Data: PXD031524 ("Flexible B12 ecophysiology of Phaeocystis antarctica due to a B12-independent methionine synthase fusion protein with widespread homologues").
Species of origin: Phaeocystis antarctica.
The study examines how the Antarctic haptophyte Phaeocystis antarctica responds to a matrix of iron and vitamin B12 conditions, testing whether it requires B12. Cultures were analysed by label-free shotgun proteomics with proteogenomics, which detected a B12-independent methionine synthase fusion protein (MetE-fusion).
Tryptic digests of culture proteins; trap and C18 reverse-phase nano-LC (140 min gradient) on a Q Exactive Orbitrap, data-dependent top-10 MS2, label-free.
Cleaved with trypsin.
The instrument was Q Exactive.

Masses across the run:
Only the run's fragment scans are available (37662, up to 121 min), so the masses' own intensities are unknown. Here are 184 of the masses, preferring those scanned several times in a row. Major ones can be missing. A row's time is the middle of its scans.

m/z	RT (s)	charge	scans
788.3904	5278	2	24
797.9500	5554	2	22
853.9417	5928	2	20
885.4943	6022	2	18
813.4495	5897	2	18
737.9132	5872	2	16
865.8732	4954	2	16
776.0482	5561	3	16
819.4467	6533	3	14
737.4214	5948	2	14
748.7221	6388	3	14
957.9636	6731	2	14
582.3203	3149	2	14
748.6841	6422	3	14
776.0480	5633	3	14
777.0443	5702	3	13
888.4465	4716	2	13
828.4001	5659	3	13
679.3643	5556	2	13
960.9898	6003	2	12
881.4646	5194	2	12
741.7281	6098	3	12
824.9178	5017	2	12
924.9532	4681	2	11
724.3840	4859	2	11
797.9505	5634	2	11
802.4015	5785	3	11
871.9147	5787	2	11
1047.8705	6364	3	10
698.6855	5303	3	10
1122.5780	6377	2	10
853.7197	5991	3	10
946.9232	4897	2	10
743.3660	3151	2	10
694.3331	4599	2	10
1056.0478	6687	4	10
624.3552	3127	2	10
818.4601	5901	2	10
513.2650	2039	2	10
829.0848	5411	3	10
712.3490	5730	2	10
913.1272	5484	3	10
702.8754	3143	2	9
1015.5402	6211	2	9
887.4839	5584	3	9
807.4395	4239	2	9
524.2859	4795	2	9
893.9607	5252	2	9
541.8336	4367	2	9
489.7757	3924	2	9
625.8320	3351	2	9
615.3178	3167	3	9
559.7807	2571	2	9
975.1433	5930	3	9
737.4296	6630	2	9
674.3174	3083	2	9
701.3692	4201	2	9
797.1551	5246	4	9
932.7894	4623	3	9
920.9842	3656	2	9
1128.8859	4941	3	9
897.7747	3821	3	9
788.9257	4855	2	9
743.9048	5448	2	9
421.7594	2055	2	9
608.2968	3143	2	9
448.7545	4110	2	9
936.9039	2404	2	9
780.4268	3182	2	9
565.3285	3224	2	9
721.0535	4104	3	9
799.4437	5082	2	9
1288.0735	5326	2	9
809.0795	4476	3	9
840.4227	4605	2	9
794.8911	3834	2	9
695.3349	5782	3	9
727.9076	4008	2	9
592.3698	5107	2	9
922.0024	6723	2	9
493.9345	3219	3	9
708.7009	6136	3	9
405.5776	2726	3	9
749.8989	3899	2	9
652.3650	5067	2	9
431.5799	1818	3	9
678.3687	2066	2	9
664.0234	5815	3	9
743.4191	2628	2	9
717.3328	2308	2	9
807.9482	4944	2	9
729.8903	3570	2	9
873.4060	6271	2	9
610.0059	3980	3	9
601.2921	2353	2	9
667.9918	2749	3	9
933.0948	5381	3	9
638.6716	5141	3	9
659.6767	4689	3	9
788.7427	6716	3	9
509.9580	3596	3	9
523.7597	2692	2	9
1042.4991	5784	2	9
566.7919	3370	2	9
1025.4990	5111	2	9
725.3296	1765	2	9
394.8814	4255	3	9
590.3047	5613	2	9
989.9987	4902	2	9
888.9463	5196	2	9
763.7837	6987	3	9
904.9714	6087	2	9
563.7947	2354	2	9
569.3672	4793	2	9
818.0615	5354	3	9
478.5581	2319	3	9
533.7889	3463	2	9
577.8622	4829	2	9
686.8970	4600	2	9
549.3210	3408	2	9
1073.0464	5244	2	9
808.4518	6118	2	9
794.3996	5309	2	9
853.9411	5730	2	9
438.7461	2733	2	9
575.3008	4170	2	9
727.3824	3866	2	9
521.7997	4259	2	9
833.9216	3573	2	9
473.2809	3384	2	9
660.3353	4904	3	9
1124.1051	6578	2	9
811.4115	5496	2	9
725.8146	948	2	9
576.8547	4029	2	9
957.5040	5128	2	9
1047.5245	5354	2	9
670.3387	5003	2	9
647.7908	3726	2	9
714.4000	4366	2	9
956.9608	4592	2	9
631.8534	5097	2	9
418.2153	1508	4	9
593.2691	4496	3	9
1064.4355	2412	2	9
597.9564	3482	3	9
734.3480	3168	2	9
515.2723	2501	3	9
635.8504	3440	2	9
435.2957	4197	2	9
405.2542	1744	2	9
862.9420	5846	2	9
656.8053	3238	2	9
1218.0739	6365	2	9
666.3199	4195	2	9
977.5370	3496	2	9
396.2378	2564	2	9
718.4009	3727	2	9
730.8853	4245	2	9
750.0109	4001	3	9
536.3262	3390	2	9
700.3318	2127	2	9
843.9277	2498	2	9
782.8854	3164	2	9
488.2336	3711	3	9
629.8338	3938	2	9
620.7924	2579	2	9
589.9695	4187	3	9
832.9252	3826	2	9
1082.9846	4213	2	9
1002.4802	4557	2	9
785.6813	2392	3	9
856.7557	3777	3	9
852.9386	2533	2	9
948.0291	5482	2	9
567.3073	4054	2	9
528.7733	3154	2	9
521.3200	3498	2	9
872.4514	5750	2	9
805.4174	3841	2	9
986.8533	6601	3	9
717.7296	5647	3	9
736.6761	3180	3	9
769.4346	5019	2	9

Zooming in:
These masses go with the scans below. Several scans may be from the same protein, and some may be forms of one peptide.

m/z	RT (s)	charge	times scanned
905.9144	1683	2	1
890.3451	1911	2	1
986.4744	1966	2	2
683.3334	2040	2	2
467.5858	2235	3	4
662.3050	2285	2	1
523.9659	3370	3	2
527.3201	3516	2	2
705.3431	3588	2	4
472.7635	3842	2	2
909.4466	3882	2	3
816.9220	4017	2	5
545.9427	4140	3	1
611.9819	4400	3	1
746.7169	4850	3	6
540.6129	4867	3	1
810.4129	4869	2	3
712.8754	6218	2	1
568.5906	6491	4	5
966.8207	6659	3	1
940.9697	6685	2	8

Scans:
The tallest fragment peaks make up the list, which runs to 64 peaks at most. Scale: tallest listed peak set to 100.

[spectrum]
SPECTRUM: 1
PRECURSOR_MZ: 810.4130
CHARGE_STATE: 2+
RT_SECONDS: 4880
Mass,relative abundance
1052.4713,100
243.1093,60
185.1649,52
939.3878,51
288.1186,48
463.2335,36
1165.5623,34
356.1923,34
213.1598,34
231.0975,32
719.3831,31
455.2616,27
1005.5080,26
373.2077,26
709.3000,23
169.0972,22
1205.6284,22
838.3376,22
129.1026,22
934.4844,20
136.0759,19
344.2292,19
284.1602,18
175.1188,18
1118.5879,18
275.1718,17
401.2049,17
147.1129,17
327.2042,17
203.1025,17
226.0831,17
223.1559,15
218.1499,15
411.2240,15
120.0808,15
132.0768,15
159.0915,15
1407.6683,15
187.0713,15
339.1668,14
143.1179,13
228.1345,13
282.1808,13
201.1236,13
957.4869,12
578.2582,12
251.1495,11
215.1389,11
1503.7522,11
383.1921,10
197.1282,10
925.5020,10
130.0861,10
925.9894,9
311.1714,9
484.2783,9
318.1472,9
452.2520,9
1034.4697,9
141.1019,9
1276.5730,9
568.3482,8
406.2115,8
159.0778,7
Suggested sequence: VINQILTEMDGMGAK [confident, 99%]
From: AAA+ ATPase domain-containing protein (PANT1444_LOCUS8165, A0A7S0EFU5)
Matched peaks: 1052.47 y10; 243.11 int. NQ; 185.16 a2; 939.39 y9; 463.23 y5; 1165.56 y11; 356.19 int. INQ; 213.16 b2; 231.10 int. TE; 455.26 b4; 709.30 y7; 838.34 y8; 129.10 y1-H2O; 275.17 y3; 147.11 y1; 327.20 b3; 203.10 int. TE-CO; 218.15 y2; 1407.67 y13; 228.13 int. IN; 201.12 y2-NH3; 578.26 y6; 215.14 int. LT; 197.13 int. LT-H2O; 130.09 y1-NH3; 1034.47 y10-H2O; 568.35 b5; 406.21 y4

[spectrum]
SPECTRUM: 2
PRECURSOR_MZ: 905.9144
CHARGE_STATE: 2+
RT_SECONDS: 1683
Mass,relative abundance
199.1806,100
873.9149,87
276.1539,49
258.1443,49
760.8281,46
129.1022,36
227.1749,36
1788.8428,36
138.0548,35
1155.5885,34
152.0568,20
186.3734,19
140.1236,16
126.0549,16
Suggested sequence: ILDSEDM[Oxidation]VTM[Oxidation]RPDEK [possible, 60%]
From: Calmodulin (PANT1444_LOCUS21147, A0A7S0I5E3), if the peptide is right
Matched peaks: 199.18 a2; 873.91 precursor-CH4SO 2+; 276.15 y2; 258.14 y2-H2O; 129.10 y1-H2O; 227.17 b2

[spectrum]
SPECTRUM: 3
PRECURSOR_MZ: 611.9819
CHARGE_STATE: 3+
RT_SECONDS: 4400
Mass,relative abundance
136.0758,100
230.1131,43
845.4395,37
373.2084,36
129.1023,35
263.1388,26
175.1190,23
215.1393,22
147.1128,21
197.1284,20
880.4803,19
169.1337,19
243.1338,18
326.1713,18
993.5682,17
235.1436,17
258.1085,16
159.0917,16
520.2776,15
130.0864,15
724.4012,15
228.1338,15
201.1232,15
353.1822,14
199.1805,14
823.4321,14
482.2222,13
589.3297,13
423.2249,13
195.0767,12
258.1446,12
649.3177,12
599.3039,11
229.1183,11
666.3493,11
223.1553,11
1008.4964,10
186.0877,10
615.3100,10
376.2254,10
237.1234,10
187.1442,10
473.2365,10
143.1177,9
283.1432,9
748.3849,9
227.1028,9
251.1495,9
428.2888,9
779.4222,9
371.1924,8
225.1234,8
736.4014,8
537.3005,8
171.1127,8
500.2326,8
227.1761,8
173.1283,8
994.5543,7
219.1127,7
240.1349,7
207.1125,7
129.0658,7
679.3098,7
Suggested sequence: ELQEVVQYPVEFPEK [confident, 99%]
From: AAA+ ATPase domain-containing protein (PANT1444_LOCUS8165, A0A7S0EFU5)
Matched peaks: 136.08 imm Y; 845.44 y7; 373.21 y3; 129.10 y1-H2O; 215.14 a2; 147.11 y1; 243.13 b2; 326.17 int. PVE; 520.28 y4; 130.09 y1-NH3; 353.18 b3-H2O; 482.22 b4-H2O; 423.22 y7 2+; 258.14 y2-H2O; 649.32 y5; 599.30 b5; 1008.50 y8; 473.24 int. PVEF; 748.38 y6; 371.19 b3; 225.12 b2-H2O; 500.23 b4

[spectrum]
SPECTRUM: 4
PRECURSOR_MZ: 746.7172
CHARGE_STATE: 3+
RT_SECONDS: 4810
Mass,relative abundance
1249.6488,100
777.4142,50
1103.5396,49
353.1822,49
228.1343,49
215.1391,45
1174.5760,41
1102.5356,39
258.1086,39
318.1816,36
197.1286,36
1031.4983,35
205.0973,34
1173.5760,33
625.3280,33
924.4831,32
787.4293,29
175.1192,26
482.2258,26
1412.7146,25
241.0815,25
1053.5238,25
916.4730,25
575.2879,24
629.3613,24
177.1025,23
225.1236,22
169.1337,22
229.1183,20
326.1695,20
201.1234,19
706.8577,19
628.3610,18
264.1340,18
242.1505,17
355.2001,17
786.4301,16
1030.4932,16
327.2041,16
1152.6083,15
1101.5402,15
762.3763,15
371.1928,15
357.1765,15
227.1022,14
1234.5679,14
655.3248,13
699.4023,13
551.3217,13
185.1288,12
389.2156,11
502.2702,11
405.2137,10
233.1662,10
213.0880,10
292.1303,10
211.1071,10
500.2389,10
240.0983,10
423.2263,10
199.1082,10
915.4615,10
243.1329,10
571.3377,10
Relative to scan 3, the neutral mass is about 404.21 Da heavier. The peaks in common include scan 3's b2, b3 and b4. Shifted by that mass: scan 3's y1 to 551.32 (y4 here), y3 to 777.41 (y6 here), y4 to 924.48 (y7 here), y5 to 1053.52 (y8 here), y6 to 1152.61 (y9 here).
Suggested sequence: ELQEVVQYPVEFPEKFEK [confident, 99%]
From: AAA+ ATPase domain-containing protein (PANT1444_LOCUS8165, A0A7S0EFU5)
Matched peaks: 1249.65 y10; 777.41 y6; 353.18 b3-H2O; 215.14 a2; 625.33 y10 2+; 924.48 y7; 482.23 b4-H2O; 1412.71 y11; 1053.52 y8; 225.12 b2-H2O; 326.17 int. PVE; 706.86 y11 2+; 355.20 int. PEK; 327.20 int. VVQ; 1152.61 y9; 762.38 y12-NH3 2+; 371.19 b3; 357.18 int. QEV; 551.32 y4; 389.22 y6 2+; 502.27 int. FPEK; 405.21 y3-H2O; 500.24 b4; 423.23 y3; 243.13 b2
Likely co-fragmented peptide: GFLAADESAGPWLR [z=2] - 175.12 y1; 205.10 b2; 318.18 b3; 571.34 y4; 575.29 b6; 628.36 y5; 786.43 y7; 1030.49 y9; 1101.54 y10

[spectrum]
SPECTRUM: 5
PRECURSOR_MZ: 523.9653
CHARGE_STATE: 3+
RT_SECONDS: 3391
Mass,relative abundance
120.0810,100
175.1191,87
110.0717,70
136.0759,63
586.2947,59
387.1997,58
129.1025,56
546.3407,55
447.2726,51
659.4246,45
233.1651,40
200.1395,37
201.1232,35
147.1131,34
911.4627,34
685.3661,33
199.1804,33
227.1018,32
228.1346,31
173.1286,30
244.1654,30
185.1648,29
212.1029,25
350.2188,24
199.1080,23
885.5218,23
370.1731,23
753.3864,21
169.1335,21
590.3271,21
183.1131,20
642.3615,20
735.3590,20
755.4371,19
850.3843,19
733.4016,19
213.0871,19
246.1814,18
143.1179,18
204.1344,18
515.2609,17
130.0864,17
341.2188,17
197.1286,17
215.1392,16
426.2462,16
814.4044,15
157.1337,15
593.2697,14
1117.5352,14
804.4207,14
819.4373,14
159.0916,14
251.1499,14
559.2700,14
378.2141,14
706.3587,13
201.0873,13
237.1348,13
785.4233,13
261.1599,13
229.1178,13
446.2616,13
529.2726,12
Suggested sequence: PVLHVLPEVAQPDR [confident, 99%]
From: Translocon Sec61/SecY plug domain-containing protein (PANT1444_LOCUS4137, A0A7S0E7Q3)
Matched peaks: 175.12 y1; 110.07 imm H; 586.29 y5; 387.20 y3; 546.34 b5; 447.27 b4; 659.42 b6; 911.46 y8; 685.37 y6; 350.22 int. VLH; 885.52 b8; 370.17 y3-NH3; 169.13 a2; 515.26 y4; 197.13 b2; 814.40 y7

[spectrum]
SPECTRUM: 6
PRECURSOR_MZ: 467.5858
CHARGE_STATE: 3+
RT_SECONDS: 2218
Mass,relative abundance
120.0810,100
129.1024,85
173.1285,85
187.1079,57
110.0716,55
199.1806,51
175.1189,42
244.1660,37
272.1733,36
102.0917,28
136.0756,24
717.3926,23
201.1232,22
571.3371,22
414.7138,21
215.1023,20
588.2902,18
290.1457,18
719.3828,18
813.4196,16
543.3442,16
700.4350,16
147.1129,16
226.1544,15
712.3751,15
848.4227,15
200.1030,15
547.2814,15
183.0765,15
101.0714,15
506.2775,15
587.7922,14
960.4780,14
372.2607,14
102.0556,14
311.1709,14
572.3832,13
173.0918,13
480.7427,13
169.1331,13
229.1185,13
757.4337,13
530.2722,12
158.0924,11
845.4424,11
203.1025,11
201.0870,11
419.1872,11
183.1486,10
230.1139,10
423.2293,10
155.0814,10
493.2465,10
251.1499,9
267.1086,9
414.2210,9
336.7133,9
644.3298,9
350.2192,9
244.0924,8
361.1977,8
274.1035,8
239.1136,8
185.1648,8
Suggested sequence: IIDVDQGLKEDR [confident, 99%]
From: Translocon Sec61/SecY plug domain-containing protein (PANT1444_LOCUS4137, A0A7S0E7Q3)
Matched peaks: 199.18 a2; 175.12 y1; 717.39 y6; 414.71 y7-NH3 2+; 588.29 y10 2+ isotope; 290.15 y2; 547.28 y4; 101.07 imm Q; 587.79 y10 2+; 960.48 y8; 102.06 imm E; 480.74 y8 2+; 530.27 y9 2+; 158.09 y1-NH3; 845.44 y7; 419.19 y3; 423.23 y7 2+; 414.22 y7-H2O 2+; 644.33 y11 2+

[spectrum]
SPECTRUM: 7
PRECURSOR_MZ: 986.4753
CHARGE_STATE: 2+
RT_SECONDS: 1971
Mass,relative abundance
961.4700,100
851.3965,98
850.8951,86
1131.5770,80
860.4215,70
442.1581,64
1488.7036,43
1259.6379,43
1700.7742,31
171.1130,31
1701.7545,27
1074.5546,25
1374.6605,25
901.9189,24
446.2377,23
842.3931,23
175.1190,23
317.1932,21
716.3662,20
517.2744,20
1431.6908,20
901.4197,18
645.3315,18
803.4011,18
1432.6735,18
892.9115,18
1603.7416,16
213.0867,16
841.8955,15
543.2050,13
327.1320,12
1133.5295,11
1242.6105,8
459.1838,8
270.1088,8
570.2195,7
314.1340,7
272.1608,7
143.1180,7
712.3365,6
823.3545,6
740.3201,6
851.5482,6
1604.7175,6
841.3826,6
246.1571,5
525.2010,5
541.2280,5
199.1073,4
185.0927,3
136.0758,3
Suggested sequence: VATPDGGDQGLTGSAQAEAAR [confident, 99%]
From: Calmodulin (PANT1444_LOCUS21147, A0A7S0I5E3)
Matched peaks: 961.47 y10; 851.40 y18 2+ isotope; 850.90 y18 2+; 1131.58 y12; 860.42 y9; 442.16 int. PDGGD; 1488.70 y16; 1259.64 y13; 1700.77 y18; 171.11 b2; 1074.55 y11; 1374.66 y14; 901.92 y19 2+ isotope; 446.24 y4; 842.39 y18-H2O 2+ isotope; 175.12 y1; 317.19 y3; 716.37 y7; 517.27 y5; 1431.69 y15; 901.42 y19 2+; 645.33 y6; 803.40 y8; 892.91 y19-NH3 2+; 1603.74 y17; 213.09 int. PD; 841.90 y18-H2O 2+; 327.13 int. PDGG; 1242.61 y13-NH3; 270.11 int. PDG; 570.22 int. PDGGDQ; 314.13 int. TPD; 272.16 b3; 143.12 a2; 823.35 b9-H2O; 246.16 y2; 199.11 int. TP; 185.09 int. PD-CO

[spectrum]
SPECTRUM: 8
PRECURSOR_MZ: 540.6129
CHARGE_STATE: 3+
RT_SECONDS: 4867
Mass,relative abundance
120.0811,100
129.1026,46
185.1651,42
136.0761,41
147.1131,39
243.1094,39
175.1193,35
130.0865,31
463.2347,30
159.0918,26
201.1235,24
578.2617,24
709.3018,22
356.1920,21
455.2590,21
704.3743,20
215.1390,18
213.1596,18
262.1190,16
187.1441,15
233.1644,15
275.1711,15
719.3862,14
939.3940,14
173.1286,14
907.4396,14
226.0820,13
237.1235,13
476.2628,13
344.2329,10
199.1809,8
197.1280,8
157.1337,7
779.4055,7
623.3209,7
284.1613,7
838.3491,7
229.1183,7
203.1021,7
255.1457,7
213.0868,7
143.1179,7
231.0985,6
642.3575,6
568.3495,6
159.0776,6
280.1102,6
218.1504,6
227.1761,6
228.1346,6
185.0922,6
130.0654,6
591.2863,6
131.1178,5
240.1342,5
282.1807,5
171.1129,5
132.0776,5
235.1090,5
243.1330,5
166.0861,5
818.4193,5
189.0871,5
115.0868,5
The same neutral mass as scan 1, at another charge and at about the same time. Shared peaks include scan 1's y1, y2, y3, y5, y6, y7, y8 and y9.
Suggested sequence: VINQILTEMDGMGAK [confident, 99%]
From: AAA+ ATPase domain-containing protein (PANT1444_LOCUS8165, A0A7S0EFU5)
Matched peaks: 129.10 y1-H2O; 185.17 a2; 147.11 y1; 130.09 y1-NH3; 463.23 y5; 201.12 y2-NH3; 578.26 y6; 709.30 y7; 356.19 int. INQ; 455.26 b4; 213.16 b2; 275.17 y3; 939.39 y9; 838.35 y8; 568.35 b5; 218.15 y2

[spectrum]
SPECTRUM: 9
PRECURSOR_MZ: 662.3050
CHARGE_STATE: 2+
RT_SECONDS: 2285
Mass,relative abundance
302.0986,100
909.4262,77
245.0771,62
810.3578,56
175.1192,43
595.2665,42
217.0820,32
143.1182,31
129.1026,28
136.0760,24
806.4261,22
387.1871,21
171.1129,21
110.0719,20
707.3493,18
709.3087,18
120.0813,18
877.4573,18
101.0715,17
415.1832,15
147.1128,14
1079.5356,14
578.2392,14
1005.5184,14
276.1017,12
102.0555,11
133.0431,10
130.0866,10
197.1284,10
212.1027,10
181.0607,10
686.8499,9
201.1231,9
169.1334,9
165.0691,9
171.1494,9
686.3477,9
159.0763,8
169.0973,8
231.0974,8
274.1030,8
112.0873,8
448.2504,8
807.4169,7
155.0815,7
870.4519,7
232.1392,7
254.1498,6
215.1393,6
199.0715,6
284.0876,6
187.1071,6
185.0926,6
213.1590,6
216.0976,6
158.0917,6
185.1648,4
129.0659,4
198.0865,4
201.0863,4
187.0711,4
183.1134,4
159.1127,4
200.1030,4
Suggested sequence: DEGIVTNPYC[Carbamidomethyl]R [confident, 99%]
From: Calmodulin (PANT1444_LOCUS21147, A0A7S0I5E3)
Matched peaks: 302.10 b3; 909.43 y7; 245.08 b2; 810.36 y6; 175.12 y1; 595.27 y4; 217.08 a2; 143.12 int. GI-CO; 136.08 imm Y; 387.19 a4; 171.11 int. GI; 709.31 y5; 415.18 b4; 1079.54 y9; 578.24 y4-NH3; 102.06 imm E; 133.04 imm C(cam); 212.10 int. NP; 201.12 int. VT; 159.08 int. EG-CO; 274.10 a3; 112.09 imm R-NH3; 284.09 b3-H2O; 213.16 int. IV; 216.10 int. TN; 158.09 y1-NH3; 185.16 int. IV-CO; 198.09 int. TN-H2O; 187.07 int. EG; 183.11 int. VT-H2O

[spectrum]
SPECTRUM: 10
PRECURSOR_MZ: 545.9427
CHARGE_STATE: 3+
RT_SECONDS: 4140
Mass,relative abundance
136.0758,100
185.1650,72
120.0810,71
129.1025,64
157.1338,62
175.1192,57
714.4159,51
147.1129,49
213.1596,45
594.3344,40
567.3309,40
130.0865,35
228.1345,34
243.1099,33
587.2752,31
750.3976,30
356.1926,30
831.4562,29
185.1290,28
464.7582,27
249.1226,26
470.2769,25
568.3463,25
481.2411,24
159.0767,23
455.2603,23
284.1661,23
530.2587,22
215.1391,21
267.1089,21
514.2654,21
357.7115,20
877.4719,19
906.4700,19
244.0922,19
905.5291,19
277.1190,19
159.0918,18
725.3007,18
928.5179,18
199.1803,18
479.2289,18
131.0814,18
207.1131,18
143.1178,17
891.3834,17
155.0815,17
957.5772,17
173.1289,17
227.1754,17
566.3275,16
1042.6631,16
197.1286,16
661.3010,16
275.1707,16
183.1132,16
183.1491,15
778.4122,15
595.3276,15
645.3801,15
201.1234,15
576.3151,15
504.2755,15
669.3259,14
Relative to scan 8, this peptide measures about 15.99 Da heavier. The peaks in common include scan 8's b2, b4, b5, y1 and y3. Shifted by that mass: scan 8's y5 to 479.23, y7 to 725.30.
Suggested sequence: VINQILTEMDGM[Oxidation]GAK [probable, 90%]; else VINQILTEM[Oxidation]DGMGAK [unlikely, 5%]
From: AAA+ ATPase domain-containing protein (PANT1444_LOCUS8165, A0A7S0EFU5)
Matched peaks, assuming the first: 185.17 a2; 129.10 y1-H2O; 147.11 y1; 213.16 b2; 130.09 y1-NH3; 568.35 b5; 455.26 b4; 530.26 y6-CH4SO; 725.30 y7; 479.23 y5; 891.38 y9-CH4SO; 661.30 y7-CH4SO; 275.17 y3; 201.12 y2-NH3

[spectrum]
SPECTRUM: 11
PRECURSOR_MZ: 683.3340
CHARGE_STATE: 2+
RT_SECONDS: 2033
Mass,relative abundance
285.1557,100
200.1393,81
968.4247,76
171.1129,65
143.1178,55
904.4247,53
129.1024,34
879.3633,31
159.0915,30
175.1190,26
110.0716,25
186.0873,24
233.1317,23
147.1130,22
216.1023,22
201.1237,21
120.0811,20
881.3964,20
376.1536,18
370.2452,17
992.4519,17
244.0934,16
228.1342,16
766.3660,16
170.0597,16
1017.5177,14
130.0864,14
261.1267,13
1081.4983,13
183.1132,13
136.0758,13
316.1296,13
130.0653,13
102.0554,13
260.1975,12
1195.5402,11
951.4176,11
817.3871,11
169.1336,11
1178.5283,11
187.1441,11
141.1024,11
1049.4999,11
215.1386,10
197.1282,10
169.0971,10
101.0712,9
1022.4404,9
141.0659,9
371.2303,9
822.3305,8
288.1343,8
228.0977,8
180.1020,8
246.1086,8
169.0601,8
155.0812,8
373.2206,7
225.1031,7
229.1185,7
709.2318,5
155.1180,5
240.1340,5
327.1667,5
Suggested sequence: VANISDTM[Oxidation]EELK [confident, 99%]
From: Calmodulin (PANT1444_LOCUS21147, A0A7S0I5E3)
Matched peaks: 285.16 b3; 968.42 y8; 171.11 b2; 143.12 a2; 904.42 y8-CH4SO; 129.10 y1-H2O; 147.11 y1; 881.40 y7; 766.37 y6; 130.09 y1-NH3; 102.06 imm E; 260.20 y2; 1178.53 y10-NH3; 371.23 y3-H2O

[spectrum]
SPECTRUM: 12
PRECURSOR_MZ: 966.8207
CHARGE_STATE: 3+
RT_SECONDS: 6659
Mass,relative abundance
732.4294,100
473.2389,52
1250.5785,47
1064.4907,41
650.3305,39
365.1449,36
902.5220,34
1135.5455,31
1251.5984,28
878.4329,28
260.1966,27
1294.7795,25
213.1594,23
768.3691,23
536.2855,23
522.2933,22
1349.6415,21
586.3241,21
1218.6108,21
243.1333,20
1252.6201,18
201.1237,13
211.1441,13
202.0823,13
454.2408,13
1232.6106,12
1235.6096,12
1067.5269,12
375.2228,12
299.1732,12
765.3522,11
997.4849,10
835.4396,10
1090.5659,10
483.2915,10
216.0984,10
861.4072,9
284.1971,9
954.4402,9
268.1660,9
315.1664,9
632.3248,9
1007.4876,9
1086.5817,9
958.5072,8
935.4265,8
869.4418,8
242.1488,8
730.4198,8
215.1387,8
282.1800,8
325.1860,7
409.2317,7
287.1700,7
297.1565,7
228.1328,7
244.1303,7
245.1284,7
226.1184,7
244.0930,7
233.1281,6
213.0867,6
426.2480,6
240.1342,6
Suggested sequence: QGLIAPAQELNDWLVDAGELDNPYTR [probable, 90%]
From: Calmodulin (PANT1444_LOCUS21147, A0A7S0I5E3)
Matched peaks: 1250.58 y11; 1064.49 y9; 650.33 y5; 1135.55 y10; 878.43 y7; 536.29 y4; 1349.64 y12; 299.17 b3; 765.35 y6; 483.29 b5; 861.41 y7-NH3; 284.20 int. GLI; 632.32 y5-H2O; 1007.49 y8; 297.16 int. PAQ; 244.09 int. DAG; 240.13 int. APA

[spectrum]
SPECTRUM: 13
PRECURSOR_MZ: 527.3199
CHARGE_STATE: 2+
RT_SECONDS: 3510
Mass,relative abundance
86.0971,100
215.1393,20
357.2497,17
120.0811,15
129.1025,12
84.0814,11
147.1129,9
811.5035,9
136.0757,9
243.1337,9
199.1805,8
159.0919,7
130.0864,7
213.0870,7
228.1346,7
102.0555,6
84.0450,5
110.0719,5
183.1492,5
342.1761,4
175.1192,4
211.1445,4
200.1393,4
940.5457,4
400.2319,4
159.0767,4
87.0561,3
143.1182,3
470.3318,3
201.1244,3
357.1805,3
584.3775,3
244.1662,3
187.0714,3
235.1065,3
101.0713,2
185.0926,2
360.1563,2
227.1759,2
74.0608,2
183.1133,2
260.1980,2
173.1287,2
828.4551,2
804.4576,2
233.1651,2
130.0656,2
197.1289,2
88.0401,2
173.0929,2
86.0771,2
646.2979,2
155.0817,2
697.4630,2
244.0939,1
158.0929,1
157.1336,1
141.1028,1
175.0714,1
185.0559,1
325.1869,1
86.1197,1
Suggested sequence: IENINLPIK [confident, 98%]
From: Calmodulin (PANT1444_LOCUS21147, A0A7S0I5E3)
Matched peaks: 86.10 imm L/I; 215.14 a2; 357.25 y3; 129.10 y1-H2O; 84.08 imm K-NH3; 147.11 y1; 811.50 y7; 243.13 b2; 130.09 y1-NH3; 228.13 int. NI; 102.06 imm E; 84.05 imm E-H2O; 183.15 int. LP-CO; 342.18 int. NIN; 211.14 int. LP; 200.14 int. NI-CO; 940.55 y8; 87.06 imm N; 470.33 y4; 357.18 b3; 584.38 y5; 260.20 y2; 697.46 y6; 244.09 int. EN; 325.19 int. NLP

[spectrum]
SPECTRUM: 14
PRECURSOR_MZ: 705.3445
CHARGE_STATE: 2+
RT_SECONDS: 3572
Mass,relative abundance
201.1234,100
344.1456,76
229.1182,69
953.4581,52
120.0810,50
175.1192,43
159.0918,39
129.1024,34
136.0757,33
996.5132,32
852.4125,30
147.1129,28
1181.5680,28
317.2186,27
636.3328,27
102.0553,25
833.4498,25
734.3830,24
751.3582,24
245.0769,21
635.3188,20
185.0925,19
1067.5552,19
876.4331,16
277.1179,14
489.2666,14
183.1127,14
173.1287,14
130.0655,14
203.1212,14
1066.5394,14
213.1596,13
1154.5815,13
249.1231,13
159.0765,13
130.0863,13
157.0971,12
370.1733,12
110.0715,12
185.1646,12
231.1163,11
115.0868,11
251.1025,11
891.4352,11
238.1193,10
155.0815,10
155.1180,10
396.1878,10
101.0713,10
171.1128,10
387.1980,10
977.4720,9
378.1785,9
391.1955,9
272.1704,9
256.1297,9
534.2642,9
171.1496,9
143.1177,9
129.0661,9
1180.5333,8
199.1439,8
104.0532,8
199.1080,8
Suggested sequence: VEDLTTDFGDGIK [confident, 99%]
From: Calmodulin (PANT1444_LOCUS21147, A0A7S0I5E3)
Matched peaks: 201.12 a2; 344.15 b3; 229.12 b2; 953.46 y9; 120.08 imm F; 129.10 y1-H2O; 852.41 y8; 147.11 y1; 1181.57 y11; 317.22 y3; 636.33 y6; 102.06 imm E; 751.36 y7; 245.08 int. ED; 489.27 y5; 1066.54 y10; 130.09 y1-NH3; 171.11 int. GI; 143.12 int. GI-CO

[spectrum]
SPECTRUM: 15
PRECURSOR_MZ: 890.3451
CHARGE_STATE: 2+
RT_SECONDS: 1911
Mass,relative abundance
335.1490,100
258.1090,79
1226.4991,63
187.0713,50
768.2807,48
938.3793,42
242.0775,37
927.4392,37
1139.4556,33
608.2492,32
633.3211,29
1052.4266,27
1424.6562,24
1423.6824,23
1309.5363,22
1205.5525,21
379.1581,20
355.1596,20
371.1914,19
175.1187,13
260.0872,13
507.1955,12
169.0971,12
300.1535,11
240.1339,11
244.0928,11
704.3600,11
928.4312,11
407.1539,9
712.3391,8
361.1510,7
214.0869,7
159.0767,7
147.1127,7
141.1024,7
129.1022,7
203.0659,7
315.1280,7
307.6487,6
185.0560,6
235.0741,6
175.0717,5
Suggested sequence: DSGFM[Oxidation]SSNGLC[Carbamidomethyl]TGDC[Carbamidomethyl]R [confident, 99%]
From: Uncharacterized protein (PANT1444_LOCUS11136, A0A7S0HM44)
Matched peaks: 335.15 y2; 1226.50 y11; 768.28 y6; 938.38 y8; 242.08 b3-H2O; 1139.46 y10; 608.25 y5; 1052.43 y9; 379.16 a4; 175.12 y1; 260.09 b3; 507.20 y4; 407.15 b4; 159.08 int. TG; 203.07 b2; 185.06 b2-H2O; 235.07 int. M[Oxidation]S; 175.07 a2

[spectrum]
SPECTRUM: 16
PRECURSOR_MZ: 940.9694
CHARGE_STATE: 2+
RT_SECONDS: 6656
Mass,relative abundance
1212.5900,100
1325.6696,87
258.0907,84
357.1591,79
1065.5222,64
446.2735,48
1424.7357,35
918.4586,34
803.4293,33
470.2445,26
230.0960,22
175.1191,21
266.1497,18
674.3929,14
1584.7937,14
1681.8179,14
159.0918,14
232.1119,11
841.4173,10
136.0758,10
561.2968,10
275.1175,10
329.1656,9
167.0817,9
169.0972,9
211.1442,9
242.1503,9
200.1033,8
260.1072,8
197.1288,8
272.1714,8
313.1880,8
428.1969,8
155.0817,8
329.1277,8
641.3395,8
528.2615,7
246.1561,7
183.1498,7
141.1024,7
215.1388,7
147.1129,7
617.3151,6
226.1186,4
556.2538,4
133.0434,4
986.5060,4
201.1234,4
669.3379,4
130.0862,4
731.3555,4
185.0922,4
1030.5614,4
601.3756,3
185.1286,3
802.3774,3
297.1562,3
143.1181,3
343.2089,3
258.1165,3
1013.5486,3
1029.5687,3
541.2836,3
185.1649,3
Suggested sequence: GAAPC[Carbamidomethyl]VLFFDELDSIAR [confident, 99%]
From: AAA+ ATPase domain-containing protein (PANT1444_LOCUS8165, A0A7S0EFU5)
Matched peaks: 1212.59 y10; 1325.67 y11; 258.09 int. PC[Carbamidomethyl]; 357.16 int. PC[Carbamidomethyl]V; 1065.52 y9; 446.27 y4; 1424.74 y12; 918.46 y8; 803.43 y7; 470.24 int. PC[Carbamidomethyl]VL; 230.10 int. PC[Carbamidomethyl]-CO; 175.12 y1; 674.39 y6; 1584.79 y13; 1681.82 y14; 232.11 int. C[Carbamidomethyl]V-CO; 841.42 y14 2+; 561.30 y5; 169.10 int. AP; 200.10 b3; 260.11 int. C[Carbamidomethyl]V; 428.20 int. APC[Carbamidomethyl]V; 329.13 int. APC[Carbamidomethyl]; 528.26 a6; 246.16 y2; 141.10 int. AP-CO; 617.32 int. PC[Carbamidomethyl]VLF; 556.25 b6; 133.04 imm C(cam); 201.12 int. SI; 669.34 b7; 185.13 int. IA; 297.16 b4

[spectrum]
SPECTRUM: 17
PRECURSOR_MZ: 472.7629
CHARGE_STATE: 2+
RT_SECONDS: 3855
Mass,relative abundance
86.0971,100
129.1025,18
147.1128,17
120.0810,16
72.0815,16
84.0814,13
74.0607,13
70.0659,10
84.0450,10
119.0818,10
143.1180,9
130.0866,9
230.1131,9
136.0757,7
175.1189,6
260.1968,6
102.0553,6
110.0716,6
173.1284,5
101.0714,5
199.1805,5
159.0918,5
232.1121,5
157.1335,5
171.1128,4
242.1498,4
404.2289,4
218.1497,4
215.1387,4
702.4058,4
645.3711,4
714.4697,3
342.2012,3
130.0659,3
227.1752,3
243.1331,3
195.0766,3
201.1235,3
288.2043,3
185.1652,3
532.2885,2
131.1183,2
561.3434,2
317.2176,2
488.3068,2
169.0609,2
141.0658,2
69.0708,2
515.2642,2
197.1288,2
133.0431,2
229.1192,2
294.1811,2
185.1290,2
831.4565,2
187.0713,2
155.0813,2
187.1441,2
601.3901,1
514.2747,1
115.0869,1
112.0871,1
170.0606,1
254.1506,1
Suggested sequence: EGLLQWAK [confident, 99%]
From: Calmodulin (PANT1444_LOCUS21147, A0A7S0I5E3)
Matched peaks: 86.10 imm L/I; 129.10 y1-H2O; 147.11 y1; 84.08 imm K-NH3; 84.05 imm E-H2O; 130.09 y1-NH3; 102.06 a1; 101.07 imm Q; 159.09 imm W; 404.23 y3; 218.15 y2; 645.37 y5; 201.12 y2-NH3; 532.29 y4; 169.06 b2-H2O; 515.26 y4-NH3; 187.07 b2; 514.27 y4-H2O

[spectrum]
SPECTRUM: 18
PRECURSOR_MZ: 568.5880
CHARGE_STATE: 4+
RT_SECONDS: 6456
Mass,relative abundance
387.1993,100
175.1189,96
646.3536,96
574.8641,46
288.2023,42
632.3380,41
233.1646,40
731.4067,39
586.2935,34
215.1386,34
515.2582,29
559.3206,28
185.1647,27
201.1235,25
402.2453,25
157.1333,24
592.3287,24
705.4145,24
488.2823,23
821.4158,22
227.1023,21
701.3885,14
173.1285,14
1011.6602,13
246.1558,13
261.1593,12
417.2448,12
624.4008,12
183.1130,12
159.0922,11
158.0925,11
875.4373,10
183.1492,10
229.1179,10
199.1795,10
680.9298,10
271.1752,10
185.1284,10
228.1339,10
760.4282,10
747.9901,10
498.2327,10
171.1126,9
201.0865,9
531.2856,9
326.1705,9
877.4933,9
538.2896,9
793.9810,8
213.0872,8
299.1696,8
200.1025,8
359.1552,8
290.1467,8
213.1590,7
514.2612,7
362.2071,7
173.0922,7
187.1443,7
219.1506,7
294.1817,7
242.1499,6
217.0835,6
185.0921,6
Compared with scan 5, this peptide measures about 701.45 Da heavier. Recurring here: scan 5's y1, y3, y4 and y5.
Suggested sequence: FLTLVKPVLHVLPEVAQPDR [confident, 99%]
From: Translocon Sec61/SecY plug domain-containing protein (PANT1444_LOCUS4137, A0A7S0E7Q3)
Matched peaks: 387.20 y3; 175.12 y1; 574.86 b10 2+; 233.16 a2; 586.29 y5; 515.26 y4; 1011.66 b9; 261.16 b2; 624.40 b11 2+; 158.09 y1-NH3; 498.23 y4-NH3; 326.17 int. PEV; 793.98 b14 2+; 299.17 int. VAQ; 290.15 y2; 362.21 b3

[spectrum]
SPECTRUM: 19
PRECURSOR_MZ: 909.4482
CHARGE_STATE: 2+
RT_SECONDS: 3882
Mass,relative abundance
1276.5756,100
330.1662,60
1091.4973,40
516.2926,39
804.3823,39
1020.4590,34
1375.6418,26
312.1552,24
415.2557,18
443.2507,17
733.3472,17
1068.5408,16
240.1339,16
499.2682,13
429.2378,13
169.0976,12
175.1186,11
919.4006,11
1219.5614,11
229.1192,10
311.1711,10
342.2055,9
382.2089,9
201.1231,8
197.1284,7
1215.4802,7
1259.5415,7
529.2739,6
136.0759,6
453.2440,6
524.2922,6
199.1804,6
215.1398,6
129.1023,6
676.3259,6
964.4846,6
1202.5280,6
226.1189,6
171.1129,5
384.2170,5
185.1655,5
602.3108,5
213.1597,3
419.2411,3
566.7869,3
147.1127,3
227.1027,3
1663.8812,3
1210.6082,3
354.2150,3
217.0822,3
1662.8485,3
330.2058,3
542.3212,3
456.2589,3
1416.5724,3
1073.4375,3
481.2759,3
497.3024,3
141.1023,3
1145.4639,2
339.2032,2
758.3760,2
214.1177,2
Suggested sequence: LTDLVGQATDAGC[Carbamidomethyl]PPFR [confident, 99%]
From: Calmodulin (PANT1444_LOCUS21147, A0A7S0I5E3)
Matched peaks: 1276.58 y12; 330.17 b3; 1091.50 y10; 516.29 y4; 804.38 y7; 1020.46 y9; 1375.64 y13; 312.16 b3-H2O; 415.26 a4; 443.25 b4; 733.35 y6; 499.27 y4-NH3; 429.24 int. TDLV; 175.12 y1; 919.40 y8; 1219.56 y11; 229.12 int. DL; 201.12 int. DL-CO; 197.13 b2-H2O; 1259.54 y12-NH3; 215.14 b2; 676.33 y5; 1202.53 y11-NH3; 185.17 int. LV-CO; 213.16 int. LV; 419.24 y3; 217.08 int. TD; 542.32 b5

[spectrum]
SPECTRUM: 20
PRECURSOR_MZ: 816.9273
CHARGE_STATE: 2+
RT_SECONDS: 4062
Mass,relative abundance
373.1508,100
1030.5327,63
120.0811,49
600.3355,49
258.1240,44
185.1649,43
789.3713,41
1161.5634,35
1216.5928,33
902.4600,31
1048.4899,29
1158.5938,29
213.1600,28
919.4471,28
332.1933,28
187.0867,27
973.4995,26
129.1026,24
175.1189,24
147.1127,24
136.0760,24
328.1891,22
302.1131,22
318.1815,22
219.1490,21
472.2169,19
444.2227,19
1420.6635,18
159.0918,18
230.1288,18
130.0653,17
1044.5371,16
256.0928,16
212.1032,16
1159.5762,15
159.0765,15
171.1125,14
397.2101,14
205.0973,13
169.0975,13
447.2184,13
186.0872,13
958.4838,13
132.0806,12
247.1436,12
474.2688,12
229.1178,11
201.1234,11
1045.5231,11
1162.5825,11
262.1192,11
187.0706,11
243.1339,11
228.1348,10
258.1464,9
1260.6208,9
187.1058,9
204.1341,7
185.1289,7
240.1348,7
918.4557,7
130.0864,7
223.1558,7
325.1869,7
Suggested sequence: FGLVGEPTVMAGTPTR [confident, 99%]
From: Gamma-glutamylcyclotransferase (PANT1444_LOCUS1432, A0A7S0DZU1)
Matched peaks: 1030.53 y10; 120.08 imm F; 1216.59 y12; 187.09 b2-H2O; 175.12 y1; 318.18 b3; 1159.58 b12; 205.10 b2; 474.27 b5; 1260.62 b13

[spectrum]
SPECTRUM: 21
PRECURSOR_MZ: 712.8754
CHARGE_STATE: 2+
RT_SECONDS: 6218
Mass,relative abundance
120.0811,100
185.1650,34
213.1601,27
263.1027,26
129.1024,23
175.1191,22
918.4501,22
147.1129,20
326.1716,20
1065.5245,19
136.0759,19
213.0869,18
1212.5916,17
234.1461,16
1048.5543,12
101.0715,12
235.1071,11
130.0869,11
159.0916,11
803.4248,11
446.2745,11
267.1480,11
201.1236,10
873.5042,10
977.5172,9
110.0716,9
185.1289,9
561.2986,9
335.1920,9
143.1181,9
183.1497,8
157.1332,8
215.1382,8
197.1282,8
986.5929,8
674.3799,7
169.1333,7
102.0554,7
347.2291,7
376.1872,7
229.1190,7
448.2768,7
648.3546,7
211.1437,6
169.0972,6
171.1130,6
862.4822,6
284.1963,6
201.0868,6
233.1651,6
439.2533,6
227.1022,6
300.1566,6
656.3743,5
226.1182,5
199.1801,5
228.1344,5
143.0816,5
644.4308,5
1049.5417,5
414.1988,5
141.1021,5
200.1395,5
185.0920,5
Against scan 16, this peptide measures about 456.19 Da lighter. The peaks in common include scan 16's y1, y4, y5, y6, y7, y8, y9 and y10.
Suggested sequence: VLFFDELDSIAR [confident, 99%]
From: AAA+ ATPase domain-containing protein (PANT1444_LOCUS8165, A0A7S0EFU5)
Matched peaks: 120.08 imm F; 185.17 a2; 213.16 b2; 175.12 y1; 918.45 y8; 1065.52 y9; 1212.59 y10; 803.42 y7; 446.27 y4; 561.30 y5; 674.38 y6; 102.06 imm E; 656.37 y6-H2O

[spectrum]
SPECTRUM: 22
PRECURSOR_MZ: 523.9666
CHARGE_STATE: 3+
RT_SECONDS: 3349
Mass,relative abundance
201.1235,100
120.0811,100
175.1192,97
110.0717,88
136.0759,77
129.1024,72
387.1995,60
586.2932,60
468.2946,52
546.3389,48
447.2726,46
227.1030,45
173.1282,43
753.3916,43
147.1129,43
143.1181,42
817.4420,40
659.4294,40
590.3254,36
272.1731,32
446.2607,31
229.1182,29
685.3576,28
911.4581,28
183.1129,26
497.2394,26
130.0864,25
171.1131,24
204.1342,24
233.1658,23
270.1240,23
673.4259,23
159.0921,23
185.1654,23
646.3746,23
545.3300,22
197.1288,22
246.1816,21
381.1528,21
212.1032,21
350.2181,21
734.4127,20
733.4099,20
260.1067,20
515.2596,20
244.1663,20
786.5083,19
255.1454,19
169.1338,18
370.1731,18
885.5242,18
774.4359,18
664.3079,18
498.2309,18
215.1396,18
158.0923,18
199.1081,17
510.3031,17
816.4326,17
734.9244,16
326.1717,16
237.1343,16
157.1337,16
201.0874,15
Same precursor as scan 5. Shared peaks include scan 5's b6, b8, y1, y3, y4, y5, y6 and y8.
Suggested sequence: PVLHVLPEVAQPDR [confident, 99%]
From: Translocon Sec61/SecY plug domain-containing protein (PANT1444_LOCUS4137, A0A7S0E7Q3)
Matched peaks: 175.12 y1; 110.07 imm H; 387.20 y3; 586.29 y5; 546.34 b5; 447.27 b4; 659.43 b6; 685.36 y6; 911.46 y8; 497.24 y4-H2O; 197.13 b2; 350.22 int. VLH; 515.26 y4; 169.13 a2; 370.17 y3-NH3; 885.52 b8; 498.23 y4-NH3; 158.09 y1-NH3; 326.17 int. PEV

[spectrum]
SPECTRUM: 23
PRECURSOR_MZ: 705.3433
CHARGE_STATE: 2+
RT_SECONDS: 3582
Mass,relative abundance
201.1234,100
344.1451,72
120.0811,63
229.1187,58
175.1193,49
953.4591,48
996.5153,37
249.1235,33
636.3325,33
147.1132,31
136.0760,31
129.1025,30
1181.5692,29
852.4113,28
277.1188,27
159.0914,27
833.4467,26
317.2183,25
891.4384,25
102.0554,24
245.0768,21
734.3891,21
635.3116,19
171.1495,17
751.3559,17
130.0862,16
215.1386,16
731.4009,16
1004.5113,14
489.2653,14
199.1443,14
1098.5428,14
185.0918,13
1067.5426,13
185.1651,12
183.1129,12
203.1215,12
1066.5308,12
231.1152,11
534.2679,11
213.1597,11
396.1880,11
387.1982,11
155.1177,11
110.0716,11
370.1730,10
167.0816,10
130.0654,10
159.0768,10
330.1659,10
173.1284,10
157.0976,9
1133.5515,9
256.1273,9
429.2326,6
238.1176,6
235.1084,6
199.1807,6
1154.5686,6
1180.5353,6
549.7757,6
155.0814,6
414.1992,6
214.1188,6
The same precursor as scan 14 and at about the same time. The peaks in common include that scan's y3, y5, y6, y7, y8, y9, y10 and y11.
Suggested sequence: VEDLTTDFGDGIK [confident, 99%]
From: Calmodulin (PANT1444_LOCUS21147, A0A7S0I5E3)
Matched peaks: 201.12 a2; 344.15 b3; 120.08 imm F; 229.12 b2; 953.46 y9; 636.33 y6; 147.11 y1; 129.10 y1-H2O; 1181.57 y11; 852.41 y8; 317.22 y3; 102.06 imm E; 245.08 int. ED; 751.36 y7; 130.09 y1-NH3; 215.14 int. LT; 489.27 y5; 1067.54 y10 isotope; 1066.53 y10; 330.17 int. DLT

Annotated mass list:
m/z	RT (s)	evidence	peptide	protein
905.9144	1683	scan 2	ILDSEDM[Oxidation]VTM[Oxidation]RPDEK (uncertain)	Calmodulin (A0A7S0I5E3), if the peptide is right
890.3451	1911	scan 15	DSGFM[Oxidation]SSNGLC[Carbamidomethyl]TGDC[Carbamidomethyl]R	Uncharacterized protein (A0A7S0HM44)
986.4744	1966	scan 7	VATPDGGDQGLTGSAQAEAAR	Calmodulin (A0A7S0I5E3)
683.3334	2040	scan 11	VANISDTM[Oxidation]EELK	Calmodulin (A0A7S0I5E3)
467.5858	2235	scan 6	IIDVDQGLKEDR	Translocon Sec61/SecY plug domain-containing protein (A0A7S0E7Q3)
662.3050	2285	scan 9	DEGIVTNPYC[Carbamidomethyl]R	Calmodulin (A0A7S0I5E3)
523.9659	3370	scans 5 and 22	PVLHVLPEVAQPDR	Translocon Sec61/SecY plug domain-containing protein (A0A7S0E7Q3)
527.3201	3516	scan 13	IENINLPIK	Calmodulin (A0A7S0I5E3)
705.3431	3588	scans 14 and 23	VEDLTTDFGDGIK	Calmodulin (A0A7S0I5E3)
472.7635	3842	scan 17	EGLLQWAK	Calmodulin (A0A7S0I5E3)
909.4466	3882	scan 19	LTDLVGQATDAGC[Carbamidomethyl]PPFR	Calmodulin (A0A7S0I5E3)
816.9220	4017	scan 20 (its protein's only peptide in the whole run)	FGLVGEPTVMAGTPTR	Gamma-glutamylcyclotransferase (A0A7S0DZU1) (rests on one peptide)
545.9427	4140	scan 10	VINQILTEMDGM[Oxidation]GAK (site uncertain)	AAA+ ATPase domain-containing protein (A0A7S0EFU5)
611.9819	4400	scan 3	ELQEVVQYPVEFPEK	AAA+ ATPase domain-containing protein (A0A7S0EFU5)
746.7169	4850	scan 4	ELQEVVQYPVEFPEKFEK	AAA+ ATPase domain-containing protein (A0A7S0EFU5)
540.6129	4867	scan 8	VINQILTEMDGMGAK	AAA+ ATPase domain-containing protein (A0A7S0EFU5)
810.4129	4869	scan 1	VINQILTEMDGMGAK	AAA+ ATPase domain-containing protein (A0A7S0EFU5)
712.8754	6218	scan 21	VLFFDELDSIAR	AAA+ ATPase domain-containing protein (A0A7S0EFU5)
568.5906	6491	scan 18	FLTLVKPVLHVLPEVAQPDR	Translocon Sec61/SecY plug domain-containing protein (A0A7S0E7Q3)
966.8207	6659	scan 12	QGLIAPAQELNDWLVDAGELDNPYTR	Calmodulin (A0A7S0I5E3)
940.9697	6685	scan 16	GAAPC[Carbamidomethyl]VLFFDELDSIAR	AAA+ ATPase domain-containing protein (A0A7S0EFU5)

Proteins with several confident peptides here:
- Scans 1, 3, 4, 8, 10, 16 and 21: 5 peptides of AAA+ ATPase domain-containing protein (PANT1444_LOCUS8165, A0A7S0EFU5). These scans cover residues 128-145, 208-224 and 240-254 of its 281 residues.
- Scans 5, 6, 18 and 22: 3 peptides of Translocon Sec61/SecY plug domain-containing protein (PANT1444_LOCUS4137, A0A7S0E7Q3). These scans cover residues 24-43 and 118-129 of its 464 residues.
- Scans 7, 9, 11, 12, 13, 14, 17, 19 and 23: 8 peptides of Calmodulin (PANT1444_LOCUS21147, A0A7S0I5E3). These scans cover residues 2-22, 45-57, 84-92, 145-152, 620-636, 644-655, 745-755 and 855-880 of its 1058 residues. Scan 2 may belong here too.